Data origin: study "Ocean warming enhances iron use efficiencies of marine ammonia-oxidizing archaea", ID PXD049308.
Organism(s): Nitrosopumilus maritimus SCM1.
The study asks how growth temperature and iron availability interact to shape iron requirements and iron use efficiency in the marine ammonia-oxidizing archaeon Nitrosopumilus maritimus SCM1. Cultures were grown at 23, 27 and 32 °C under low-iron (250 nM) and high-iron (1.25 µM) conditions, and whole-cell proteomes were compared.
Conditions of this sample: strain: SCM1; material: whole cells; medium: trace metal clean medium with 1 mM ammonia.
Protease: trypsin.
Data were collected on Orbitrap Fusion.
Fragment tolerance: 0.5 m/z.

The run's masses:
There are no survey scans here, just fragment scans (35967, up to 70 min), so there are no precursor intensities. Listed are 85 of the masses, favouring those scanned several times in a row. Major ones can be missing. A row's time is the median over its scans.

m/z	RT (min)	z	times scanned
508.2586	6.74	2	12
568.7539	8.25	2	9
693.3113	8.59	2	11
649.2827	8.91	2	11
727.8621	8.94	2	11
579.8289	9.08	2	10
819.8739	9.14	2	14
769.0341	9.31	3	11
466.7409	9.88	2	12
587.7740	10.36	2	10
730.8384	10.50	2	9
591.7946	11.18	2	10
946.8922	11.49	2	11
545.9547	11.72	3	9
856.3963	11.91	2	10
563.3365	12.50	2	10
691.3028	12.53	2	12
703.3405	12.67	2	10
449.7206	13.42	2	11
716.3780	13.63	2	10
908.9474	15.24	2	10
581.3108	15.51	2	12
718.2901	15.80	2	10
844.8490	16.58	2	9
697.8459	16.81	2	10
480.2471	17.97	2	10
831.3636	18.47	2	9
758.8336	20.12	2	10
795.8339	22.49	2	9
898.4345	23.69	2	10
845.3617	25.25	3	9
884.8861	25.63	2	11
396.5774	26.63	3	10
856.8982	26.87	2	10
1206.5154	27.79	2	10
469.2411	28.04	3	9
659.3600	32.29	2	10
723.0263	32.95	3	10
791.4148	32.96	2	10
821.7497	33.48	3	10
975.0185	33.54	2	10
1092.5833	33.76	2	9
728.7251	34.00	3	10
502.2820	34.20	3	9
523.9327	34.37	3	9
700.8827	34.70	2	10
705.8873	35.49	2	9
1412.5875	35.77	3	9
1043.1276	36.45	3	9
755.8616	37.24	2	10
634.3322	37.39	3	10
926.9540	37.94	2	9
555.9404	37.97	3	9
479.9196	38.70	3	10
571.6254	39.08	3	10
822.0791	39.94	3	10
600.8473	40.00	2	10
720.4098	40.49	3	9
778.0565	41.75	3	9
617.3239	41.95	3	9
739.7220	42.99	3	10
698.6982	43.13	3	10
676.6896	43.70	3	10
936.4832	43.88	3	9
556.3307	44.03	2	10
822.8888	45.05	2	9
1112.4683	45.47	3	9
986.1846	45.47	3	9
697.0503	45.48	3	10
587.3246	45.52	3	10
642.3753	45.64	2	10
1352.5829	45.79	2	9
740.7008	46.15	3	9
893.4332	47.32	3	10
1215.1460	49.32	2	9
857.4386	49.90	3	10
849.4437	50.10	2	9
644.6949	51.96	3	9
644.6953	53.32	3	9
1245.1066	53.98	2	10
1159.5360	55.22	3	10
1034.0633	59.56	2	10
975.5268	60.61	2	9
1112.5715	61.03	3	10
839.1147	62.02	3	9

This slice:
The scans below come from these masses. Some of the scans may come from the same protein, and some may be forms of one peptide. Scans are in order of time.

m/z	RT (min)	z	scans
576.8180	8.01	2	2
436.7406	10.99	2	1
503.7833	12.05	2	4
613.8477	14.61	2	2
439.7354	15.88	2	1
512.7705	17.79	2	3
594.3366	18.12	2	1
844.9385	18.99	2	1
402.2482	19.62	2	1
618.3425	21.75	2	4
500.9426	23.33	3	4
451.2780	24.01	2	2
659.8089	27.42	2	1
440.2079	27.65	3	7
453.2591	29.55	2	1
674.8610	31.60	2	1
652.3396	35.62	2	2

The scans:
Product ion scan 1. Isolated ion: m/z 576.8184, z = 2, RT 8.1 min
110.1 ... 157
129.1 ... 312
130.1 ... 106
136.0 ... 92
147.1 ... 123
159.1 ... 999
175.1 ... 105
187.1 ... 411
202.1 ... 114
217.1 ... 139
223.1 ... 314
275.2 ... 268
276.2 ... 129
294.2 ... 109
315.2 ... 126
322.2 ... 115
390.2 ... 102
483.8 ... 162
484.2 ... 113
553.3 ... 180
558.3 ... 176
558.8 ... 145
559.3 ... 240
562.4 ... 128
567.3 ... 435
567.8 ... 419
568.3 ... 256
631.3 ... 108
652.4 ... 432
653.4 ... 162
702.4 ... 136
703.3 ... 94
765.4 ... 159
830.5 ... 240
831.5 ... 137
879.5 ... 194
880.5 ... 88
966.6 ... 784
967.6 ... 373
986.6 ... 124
Potential peptides:
1. SVSNIVYDKK (0.99)
Protein: Type 2 DNA topoisomerase 6 subunit A (top6A, A9A3P1)
Identified fragments:
159.1 → a2
966.6 → y8
652.4 → y5
567.8 → precursor-18^2+
187.1 → b2
967.6 → y8 isotope
129.1 → y1-18
275.2 → y2
879.5 → y7
553.3 → y4
483.8 → y8^2+
653.4 → y5 isotope
765.4 → y6
147.1 → y1
484.2 → b5-17
390.2 → y3
136.0 → imm Y
880.5 → y7 isotope

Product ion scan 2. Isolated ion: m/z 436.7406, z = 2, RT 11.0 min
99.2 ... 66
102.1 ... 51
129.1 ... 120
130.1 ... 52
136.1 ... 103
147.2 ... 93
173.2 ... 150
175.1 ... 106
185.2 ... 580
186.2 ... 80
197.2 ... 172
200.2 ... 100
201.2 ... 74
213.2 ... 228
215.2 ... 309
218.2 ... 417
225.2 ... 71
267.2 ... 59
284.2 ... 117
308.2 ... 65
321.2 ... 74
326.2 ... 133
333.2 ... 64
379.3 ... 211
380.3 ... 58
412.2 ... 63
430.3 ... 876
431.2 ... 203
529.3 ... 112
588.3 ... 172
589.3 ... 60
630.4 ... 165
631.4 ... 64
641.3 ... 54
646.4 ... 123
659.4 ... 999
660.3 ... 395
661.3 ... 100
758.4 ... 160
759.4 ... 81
Potential peptides:
1. ELTVPDAK (0.99)
Protein: Type 2 DNA topoisomerase 6 subunit A (top6A, A9A3P1)
Identified fragments:
430.3 → y4
218.2 → y2
215.2 → a2
431.2 → y4 isotope
630.4 → y6
326.2 → b3-18
129.1 → y1-18
529.3 → y5
200.2 → y2-18
147.2 → y1
225.2 → b2-18
631.4 → y6 isotope
333.2 → y3
412.2 → y4-18
102.1 → a1

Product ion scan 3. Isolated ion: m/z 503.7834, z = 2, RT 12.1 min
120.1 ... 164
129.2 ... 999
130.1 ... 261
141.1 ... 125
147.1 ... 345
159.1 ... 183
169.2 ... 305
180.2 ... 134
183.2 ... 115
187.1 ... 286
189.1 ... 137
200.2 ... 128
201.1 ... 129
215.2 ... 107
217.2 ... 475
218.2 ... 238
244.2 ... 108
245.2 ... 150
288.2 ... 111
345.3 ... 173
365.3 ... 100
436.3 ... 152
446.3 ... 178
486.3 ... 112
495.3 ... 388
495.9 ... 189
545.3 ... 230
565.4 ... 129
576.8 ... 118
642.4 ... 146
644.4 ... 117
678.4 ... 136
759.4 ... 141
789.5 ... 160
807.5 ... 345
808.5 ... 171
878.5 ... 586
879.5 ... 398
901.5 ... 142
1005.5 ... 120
Potential peptides:
1. KAELEAFAK (0.99)
Protein: Type 2 DNA topoisomerase 6 subunit A (top6A, A9A3P1)
Identified fragments:
129.2 → y1-18
878.5 → y8
879.5 → y8 isotope
807.5 → y7
147.1 → y1
218.2 → y2
808.5 → y7 isotope
120.1 → imm F
789.5 → b7
436.3 → y4
642.4 → b6
678.4 → y6
565.4 → y5
201.1 → y2-17
200.2 → b2
183.2 → b2-17
365.3 → y3

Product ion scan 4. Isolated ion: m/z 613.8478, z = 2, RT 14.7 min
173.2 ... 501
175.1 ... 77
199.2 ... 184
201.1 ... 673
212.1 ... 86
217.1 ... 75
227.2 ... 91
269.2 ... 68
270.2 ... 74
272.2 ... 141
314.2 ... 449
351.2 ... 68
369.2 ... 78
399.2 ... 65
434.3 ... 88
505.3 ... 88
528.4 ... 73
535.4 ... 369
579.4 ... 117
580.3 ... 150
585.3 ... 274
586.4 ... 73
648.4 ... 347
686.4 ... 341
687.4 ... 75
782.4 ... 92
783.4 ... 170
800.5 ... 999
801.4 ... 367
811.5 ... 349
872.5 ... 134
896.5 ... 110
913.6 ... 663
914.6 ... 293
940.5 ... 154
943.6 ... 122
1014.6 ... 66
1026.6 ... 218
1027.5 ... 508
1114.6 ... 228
Potential peptides:
1. SIIINTGGQAPR (0.99)
Protein: Type 2 DNA topoisomerase 6 subunit A (top6A, A9A3P1)
Identified fragments:
800.5 → y8
201.1 → b2
913.6 → y9
173.2 → a2
314.2 → b3
801.4 → y8 isotope
686.4 → y7
914.6 → y9 isotope
585.3 → y6
1026.6 → y10
783.4 → y8-17
272.2 → y2
896.5 → y9-17
782.4 → y8-18
175.1 → y1
687.4 → y7 isotope
586.4 → y6 isotope
528.4 → y5
399.2 → a4

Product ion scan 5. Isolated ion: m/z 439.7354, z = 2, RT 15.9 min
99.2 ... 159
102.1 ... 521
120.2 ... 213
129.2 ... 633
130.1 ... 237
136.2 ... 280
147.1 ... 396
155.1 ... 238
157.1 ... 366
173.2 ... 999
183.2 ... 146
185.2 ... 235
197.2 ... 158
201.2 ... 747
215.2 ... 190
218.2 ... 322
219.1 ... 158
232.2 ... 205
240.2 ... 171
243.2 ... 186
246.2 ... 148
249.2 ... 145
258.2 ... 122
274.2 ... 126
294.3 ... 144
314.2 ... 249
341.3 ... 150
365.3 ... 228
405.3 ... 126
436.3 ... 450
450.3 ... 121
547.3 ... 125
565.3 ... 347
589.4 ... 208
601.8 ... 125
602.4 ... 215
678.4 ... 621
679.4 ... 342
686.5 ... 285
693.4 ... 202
Compared with scan 3, this peptide measures about 128.10 Da lighter. Recurring here: that scan's y1, y2, y3, y4, y5 and y6.
Potential peptides:
1. AELEAFAK (0.99)
Protein: Type 2 DNA topoisomerase 6 subunit A (top6A, A9A3P1)
Identified fragments:
173.2 → a2
201.2 → b2
129.2 → y1-18
678.4 → y6
436.3 → y4
147.1 → y1
565.3 → y5
679.4 → y6 isotope
218.2 → y2
314.2 → b3
365.3 → y3
120.2 → imm F
183.2 → b2-18
547.3 → y5-18

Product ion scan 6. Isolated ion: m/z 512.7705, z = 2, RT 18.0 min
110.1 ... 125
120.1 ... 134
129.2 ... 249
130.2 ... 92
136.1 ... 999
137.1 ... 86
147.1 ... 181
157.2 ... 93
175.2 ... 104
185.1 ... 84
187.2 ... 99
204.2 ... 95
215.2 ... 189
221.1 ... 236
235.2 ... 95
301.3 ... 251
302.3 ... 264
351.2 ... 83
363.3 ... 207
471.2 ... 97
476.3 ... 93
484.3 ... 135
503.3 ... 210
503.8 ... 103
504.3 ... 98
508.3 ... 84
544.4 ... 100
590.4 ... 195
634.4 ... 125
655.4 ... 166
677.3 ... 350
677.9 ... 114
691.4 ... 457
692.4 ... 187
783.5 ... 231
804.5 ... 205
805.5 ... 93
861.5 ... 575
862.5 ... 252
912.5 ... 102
Potential peptides:
1. YGLTNITDK (0.99)
Protein: Type 2 DNA topoisomerase 6 subunit A (top6A, A9A3P1)
Identified fragments:
861.5 → y8
691.4 → y6
862.5 → y8 isotope
129.2 → y1-18
221.1 → b2
363.3 → y3
804.5 → y7
590.4 → y5
692.4 → y6 isotope
147.1 → y1
634.4 → a6
503.8 → precursor-18^2+
476.3 → y4
805.5 → y7 isotope

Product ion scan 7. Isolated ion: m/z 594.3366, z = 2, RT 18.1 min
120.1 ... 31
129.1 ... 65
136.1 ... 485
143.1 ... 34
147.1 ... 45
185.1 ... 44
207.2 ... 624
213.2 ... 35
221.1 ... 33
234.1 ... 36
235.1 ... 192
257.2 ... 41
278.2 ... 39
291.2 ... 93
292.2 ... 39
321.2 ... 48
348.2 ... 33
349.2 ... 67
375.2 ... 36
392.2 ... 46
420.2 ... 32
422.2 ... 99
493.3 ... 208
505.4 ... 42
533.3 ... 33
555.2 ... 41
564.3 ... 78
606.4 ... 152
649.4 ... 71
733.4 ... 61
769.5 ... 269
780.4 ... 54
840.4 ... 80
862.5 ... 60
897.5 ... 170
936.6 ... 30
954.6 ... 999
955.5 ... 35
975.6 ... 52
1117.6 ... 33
Potential peptides:
1. VLLEASGGINSK (0.99)
Protein: Nicotinate-nucleotide pyrophosphorylase [carboxylating] (Nmar_1237, A9A1F4)
Identified fragments:
954.6 → b10
840.4 → b9
129.1 → y1-18
733.4 → y8
862.5 → y9
975.6 → y10
147.1 → y1
185.1 → a2
234.1 → y2
213.2 → b2
955.5 → b10 isotope
348.2 → y3
936.6 → b10-18

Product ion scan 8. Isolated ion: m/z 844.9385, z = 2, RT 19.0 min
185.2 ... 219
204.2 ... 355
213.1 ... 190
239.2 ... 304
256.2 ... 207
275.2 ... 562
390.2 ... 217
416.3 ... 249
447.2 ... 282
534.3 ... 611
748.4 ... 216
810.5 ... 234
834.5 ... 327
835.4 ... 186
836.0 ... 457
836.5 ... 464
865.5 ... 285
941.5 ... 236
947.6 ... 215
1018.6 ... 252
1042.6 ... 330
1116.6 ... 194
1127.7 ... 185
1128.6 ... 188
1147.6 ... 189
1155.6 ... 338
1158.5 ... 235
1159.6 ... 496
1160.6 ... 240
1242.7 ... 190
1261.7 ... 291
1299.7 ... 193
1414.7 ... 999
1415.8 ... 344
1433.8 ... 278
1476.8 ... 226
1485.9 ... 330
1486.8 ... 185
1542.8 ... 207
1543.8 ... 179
Potential peptides:
1. VRPNETIMTISGDAGK (0.99)
Protein: Nicotinate-nucleotide pyrophosphorylase [carboxylating] (Nmar_1237, A9A1F4)
Identified fragments:
1414.7 → b13
534.3 → y6
275.2 → y3
836.0 → precursor-18^2+
204.2 → y2
1415.8 → b13 isotope
1155.6 → b10
1042.6 → b9
1485.9 → b14
239.2 → b2-17
447.2 → y5
1433.8 → y14
941.5 → b8
810.5 → b7
390.2 → y4
748.4 → y8
256.2 → b2
1542.8 → b15
1299.7 → b12
1242.7 → b11
1486.8 → b14 isotope
1543.8 → b15 isotope

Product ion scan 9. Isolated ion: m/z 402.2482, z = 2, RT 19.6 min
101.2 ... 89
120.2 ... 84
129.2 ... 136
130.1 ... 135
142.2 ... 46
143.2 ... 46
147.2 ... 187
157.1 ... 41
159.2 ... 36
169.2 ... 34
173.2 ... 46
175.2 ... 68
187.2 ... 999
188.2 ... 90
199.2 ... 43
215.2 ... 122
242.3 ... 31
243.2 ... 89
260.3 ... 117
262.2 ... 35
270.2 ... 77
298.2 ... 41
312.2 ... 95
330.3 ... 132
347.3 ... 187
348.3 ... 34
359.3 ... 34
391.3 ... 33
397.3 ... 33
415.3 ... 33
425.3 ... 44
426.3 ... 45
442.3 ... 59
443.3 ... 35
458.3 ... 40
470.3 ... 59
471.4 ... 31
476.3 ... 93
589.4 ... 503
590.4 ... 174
Potential peptides:
1. TILESLK (0.99)
Protein: Type 2 DNA topoisomerase 6 subunit A (top6A, A9A3P1)
Identified fragments:
187.2 → a2
589.4 → y5
347.3 → y3
147.2 → y1
590.4 → y5 isotope
129.2 → y1-18
330.3 → y3-17
215.2 → b2
260.3 → y2
476.3 → y4
243.2 → y2-17
458.3 → y4-18
242.3 → y2-18

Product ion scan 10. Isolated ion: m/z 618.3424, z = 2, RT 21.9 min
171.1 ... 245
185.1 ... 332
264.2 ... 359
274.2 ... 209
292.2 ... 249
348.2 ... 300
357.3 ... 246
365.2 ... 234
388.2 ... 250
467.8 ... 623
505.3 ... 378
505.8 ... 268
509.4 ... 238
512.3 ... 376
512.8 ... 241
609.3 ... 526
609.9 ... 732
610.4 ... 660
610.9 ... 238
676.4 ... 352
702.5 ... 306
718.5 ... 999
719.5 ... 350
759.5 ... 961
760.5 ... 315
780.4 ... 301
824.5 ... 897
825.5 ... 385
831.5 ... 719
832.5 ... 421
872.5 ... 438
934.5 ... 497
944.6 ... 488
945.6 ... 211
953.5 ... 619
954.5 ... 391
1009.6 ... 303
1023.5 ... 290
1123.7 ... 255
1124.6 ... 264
Potential peptides:
1. QYILGNSTALR (0.90)
Protein: Type 2 DNA topoisomerase 6 subunit A (top6A, A9A3P1)
Identified fragments:
718.5 → y7
831.5 → y8
609.3 → precursor-18^2+
944.6 → y9
832.5 → y8 isotope
264.2 → a2
719.5 → y7 isotope
388.2 → b3-17
292.2 → b2
945.6 → y9 isotope
274.2 → b2-18 or y5^2+

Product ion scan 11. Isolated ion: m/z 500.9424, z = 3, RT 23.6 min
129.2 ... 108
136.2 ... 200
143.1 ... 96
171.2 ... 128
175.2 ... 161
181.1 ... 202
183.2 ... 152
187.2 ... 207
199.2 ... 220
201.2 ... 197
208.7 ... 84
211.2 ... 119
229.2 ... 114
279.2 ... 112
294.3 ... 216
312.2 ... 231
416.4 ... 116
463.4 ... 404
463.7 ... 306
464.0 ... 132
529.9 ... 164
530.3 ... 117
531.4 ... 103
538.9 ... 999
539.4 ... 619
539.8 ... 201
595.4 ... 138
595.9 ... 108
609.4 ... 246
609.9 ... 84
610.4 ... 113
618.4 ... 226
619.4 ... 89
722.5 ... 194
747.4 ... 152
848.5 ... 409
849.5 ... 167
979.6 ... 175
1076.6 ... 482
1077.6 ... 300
Potential peptides:
1. LPTIPMTESDIKR (0.99)
Protein: Type 2 DNA topoisomerase 6 subunit A (top6A, A9A3P1)
Identified fragments:
538.9 → y9^2+
1076.6 → y9
848.5 → y7
463.4 → y12^3+
1077.6 → y9 isotope
312.2 → b3
618.4 → y5
294.3 → b3-18
979.6 → y8
849.5 → y7 isotope
529.9 → y9-18^2+
175.2 → y1
183.2 → a2
747.4 → y6
595.4 → y10^2+
211.2 → b2
416.4 → y3
619.4 → y5 isotope
208.7 → y3^2+

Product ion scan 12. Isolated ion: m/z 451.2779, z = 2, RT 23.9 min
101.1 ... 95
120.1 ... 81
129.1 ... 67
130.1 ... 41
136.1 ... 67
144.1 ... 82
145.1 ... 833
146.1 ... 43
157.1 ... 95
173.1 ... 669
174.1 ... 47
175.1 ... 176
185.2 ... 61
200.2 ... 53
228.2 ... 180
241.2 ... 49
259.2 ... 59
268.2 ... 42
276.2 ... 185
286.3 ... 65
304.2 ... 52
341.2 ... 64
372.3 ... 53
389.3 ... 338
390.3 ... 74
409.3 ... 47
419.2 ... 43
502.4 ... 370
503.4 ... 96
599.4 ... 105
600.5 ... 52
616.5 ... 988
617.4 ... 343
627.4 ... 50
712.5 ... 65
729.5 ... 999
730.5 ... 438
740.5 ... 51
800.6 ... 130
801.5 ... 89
Potential peptides:
1. TALNLLTR (0.99)
Protein: Nicotinate-nucleotide pyrophosphorylase [carboxylating] (Nmar_1237, A9A1F4)
Identified fragments:
729.5 → y6
616.5 → y5
145.1 → a2
173.1 → b2
730.5 → y6 isotope
502.4 → y4
617.4 → y5 isotope
389.3 → y3
276.2 → y2
175.1 → y1
800.6 → y7
599.4 → y5-17
503.4 → y4 isotope
157.1 → y1-18
390.3 → y3 isotope
286.3 → b3
712.5 → y6-17
259.2 → y2-17
600.5 → y5-17 isotope
268.2 → b3-18

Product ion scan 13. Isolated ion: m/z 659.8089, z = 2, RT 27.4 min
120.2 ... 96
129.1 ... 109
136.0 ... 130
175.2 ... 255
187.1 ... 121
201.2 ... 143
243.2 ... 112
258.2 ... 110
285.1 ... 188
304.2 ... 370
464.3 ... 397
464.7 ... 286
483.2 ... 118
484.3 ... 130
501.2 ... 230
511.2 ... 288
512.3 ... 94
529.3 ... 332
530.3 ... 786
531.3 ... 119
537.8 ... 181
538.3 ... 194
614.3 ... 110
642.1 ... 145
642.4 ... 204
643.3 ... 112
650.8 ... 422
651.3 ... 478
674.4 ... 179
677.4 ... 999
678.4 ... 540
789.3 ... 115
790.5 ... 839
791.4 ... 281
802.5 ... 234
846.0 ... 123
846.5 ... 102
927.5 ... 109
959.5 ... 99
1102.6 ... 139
Potential peptides:
1. EDFHIFPEER (0.99)
Protein: Type 2 DNA topoisomerase 6 subunit A (top6A, A9A3P1)
Identified fragments:
677.4 → y5
790.5 → y6
530.3 → y4
678.4 → y5 isotope
650.8 → precursor-18^2+
464.3 → y7^2+
304.2 → y2
529.3 → b4
511.2 → b4-18
791.4 → y6 isotope
175.2 → y1
501.2 → a4
642.4 → b5
537.8 → y8^2+
531.3 → y4 isotope
789.3 → b6
643.3 → b5 isotope
614.3 → a5
927.5 → y7
120.2 → imm F

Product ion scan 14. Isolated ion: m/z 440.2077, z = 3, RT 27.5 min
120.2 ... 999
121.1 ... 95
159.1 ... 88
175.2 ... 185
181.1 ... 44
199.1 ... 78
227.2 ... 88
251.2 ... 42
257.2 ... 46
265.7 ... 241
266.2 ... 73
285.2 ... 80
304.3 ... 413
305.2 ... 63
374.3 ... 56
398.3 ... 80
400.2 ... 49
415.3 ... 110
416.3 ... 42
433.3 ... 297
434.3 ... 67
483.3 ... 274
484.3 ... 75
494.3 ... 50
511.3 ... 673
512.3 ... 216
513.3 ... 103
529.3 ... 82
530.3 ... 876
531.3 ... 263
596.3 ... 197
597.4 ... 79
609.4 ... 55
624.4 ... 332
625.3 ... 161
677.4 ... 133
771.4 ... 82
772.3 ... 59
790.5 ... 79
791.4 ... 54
The same neutral mass as scan 13, in a different charge state and at about the same time. Shared peaks include scan 13's b4, y1, y2, y4, y5 and y6.
Potential peptides:
1. EDFHIFPEER (0.99)
Protein: Type 2 DNA topoisomerase 6 subunit A (top6A, A9A3P1)
Identified fragments:
120.2 → imm F
530.3 → y4
511.3 → b4-18
304.3 → y2
624.4 → b5-18
433.3 → y3
531.3 → y4 isotope
512.3 → b4-18 isotope
175.2 → y1
625.3 → b5-18 isotope
677.4 → y5
415.3 → y3-18
227.2 → b2-18
529.3 → b4
771.4 → b6-18
790.5 → y6
434.3 → y3 isotope

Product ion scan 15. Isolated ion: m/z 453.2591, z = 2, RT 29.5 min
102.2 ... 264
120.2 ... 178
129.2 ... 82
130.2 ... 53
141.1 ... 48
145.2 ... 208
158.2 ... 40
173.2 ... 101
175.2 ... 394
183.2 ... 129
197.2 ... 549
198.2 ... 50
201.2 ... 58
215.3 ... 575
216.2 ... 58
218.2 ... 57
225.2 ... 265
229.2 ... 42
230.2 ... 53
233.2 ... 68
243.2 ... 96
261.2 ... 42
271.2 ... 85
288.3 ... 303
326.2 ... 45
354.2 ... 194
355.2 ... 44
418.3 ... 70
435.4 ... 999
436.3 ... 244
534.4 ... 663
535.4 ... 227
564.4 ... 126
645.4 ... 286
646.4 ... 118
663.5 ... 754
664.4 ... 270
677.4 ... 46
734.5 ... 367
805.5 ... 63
Potential peptides:
1. ELEVFLR (0.99)
Protein: Type 2 DNA topoisomerase 6 subunit A (top6A, A9A3P1)
Identified fragments:
435.4 → y3
663.5 → y5
534.4 → y4
215.3 → a2
175.2 → y1
288.3 → y2
645.4 → y5-18
664.4 → y5 isotope
225.2 → b2-18
102.2 → a1
436.3 → y3 isotope
535.4 → y4 isotope
354.2 → b3-18
120.2 → imm F
243.2 → b2
271.2 → y2-17
418.3 → y3-17
158.2 → y1-17

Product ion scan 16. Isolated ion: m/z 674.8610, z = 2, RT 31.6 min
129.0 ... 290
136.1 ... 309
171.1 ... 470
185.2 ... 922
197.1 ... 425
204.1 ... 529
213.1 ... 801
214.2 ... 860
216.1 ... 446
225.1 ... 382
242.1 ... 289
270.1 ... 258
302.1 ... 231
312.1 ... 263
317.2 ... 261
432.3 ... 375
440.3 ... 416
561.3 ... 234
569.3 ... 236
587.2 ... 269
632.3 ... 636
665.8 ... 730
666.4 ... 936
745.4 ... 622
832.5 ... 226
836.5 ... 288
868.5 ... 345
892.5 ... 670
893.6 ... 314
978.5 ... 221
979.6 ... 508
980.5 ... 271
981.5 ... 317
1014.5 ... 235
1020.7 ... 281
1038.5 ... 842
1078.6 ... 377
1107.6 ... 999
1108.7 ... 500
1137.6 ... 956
Potential peptides:
1. QLSQFLAEDIGK (0.99)
Protein: Nicotinate-nucleotide pyrophosphorylase [carboxylating] (Nmar_1237, A9A1F4)
Identified fragments:
1107.6 → y10
214.2 → a2
665.8 → precursor-18^2+
892.5 → y8
632.3 → y6
745.4 → y7
204.1 → y2
1108.7 → y10 isotope
440.3 → b4-17
225.1 → b2-17
432.3 → y4
893.6 → y8 isotope
129.0 → y1-18
242.1 → b2
1020.7 → y9
587.2 → b5-17
312.1 → b3-17
317.2 → y3
1014.5 → b9-18
561.3 → y5

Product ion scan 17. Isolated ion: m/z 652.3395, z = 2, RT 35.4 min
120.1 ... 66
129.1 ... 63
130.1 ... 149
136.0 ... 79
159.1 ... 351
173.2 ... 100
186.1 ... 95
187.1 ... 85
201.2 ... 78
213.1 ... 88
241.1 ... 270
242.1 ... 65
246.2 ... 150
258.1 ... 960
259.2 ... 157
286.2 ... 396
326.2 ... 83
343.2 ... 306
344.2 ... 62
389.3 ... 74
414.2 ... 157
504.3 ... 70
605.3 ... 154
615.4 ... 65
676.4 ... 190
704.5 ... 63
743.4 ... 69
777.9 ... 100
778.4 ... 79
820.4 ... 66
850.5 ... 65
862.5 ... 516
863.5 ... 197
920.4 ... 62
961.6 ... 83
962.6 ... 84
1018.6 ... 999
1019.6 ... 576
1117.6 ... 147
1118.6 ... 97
Potential peptides:
1. WVGVWATDIEK (0.99)
Protein: Type 2 DNA topoisomerase 6 subunit A (top6A, A9A3P1)
Identified fragments:
1018.6 → y9
258.1 → a2
1019.6 → y9 isotope
862.5 → y7
286.2 → b2
343.2 → b3
863.5 → y7 isotope
676.4 → y6
414.2 → a4
605.3 → y5
130.1 → y1-17
1117.6 → y10
1118.6 → y10 isotope
326.2 → b3-17
961.6 → y8
389.3 → y3
504.3 → y4
129.1 → y1-18

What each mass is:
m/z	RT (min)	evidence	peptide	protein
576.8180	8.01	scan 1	SVSNIVYDKK	top6A
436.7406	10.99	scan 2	ELTVPDAK	top6A
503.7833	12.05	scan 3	KAELEAFAK	top6A
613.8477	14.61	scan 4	SIIINTGGQAPR	top6A
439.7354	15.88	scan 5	AELEAFAK	top6A
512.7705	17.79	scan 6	YGLTNITDK	top6A
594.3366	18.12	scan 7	VLLEASGGINSK	Nicotinate-nucleotide pyrophosphorylase [carboxylating] (A9A1F4)
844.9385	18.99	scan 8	VRPNETIMTISGDAGK	Nicotinate-nucleotide pyrophosphorylase [carboxylating] (A9A1F4)
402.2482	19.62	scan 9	TILESLK	top6A
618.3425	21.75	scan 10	QYILGNSTALR	top6A
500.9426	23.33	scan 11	LPTIPMTESDIKR	top6A
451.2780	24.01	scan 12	TALNLLTR	Nicotinate-nucleotide pyrophosphorylase [carboxylating] (A9A1F4)
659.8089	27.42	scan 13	EDFHIFPEER	top6A
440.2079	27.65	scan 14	EDFHIFPEER	top6A
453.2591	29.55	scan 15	ELEVFLR	top6A
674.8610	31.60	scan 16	QLSQFLAEDIGK	Nicotinate-nucleotide pyrophosphorylase [carboxylating] (A9A1F4)
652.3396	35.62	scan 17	WVGVWATDIEK	top6A

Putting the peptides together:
- Scans 1, 2, 3, 4, 5, 6, 9, 10, 11, 13, 14, 15 and 17: 12 peptides of Type 2 DNA topoisomerase 6 subunit A (top6A, A9A3P1). These scans cover residues 21-27, 51-60, 63-73, 142-151, 223-234, 280-298, 301-313, 331-337 and 341-358 of its 370 residues.
- Scans 7, 8, 12 and 16: 4 peptides of Nicotinate-nucleotide pyrophosphorylase [carboxylating] (Nmar_1237, A9A1F4). These scans cover residues 9-20, 72-87, 94-101 and 230-241 of its 272 residues.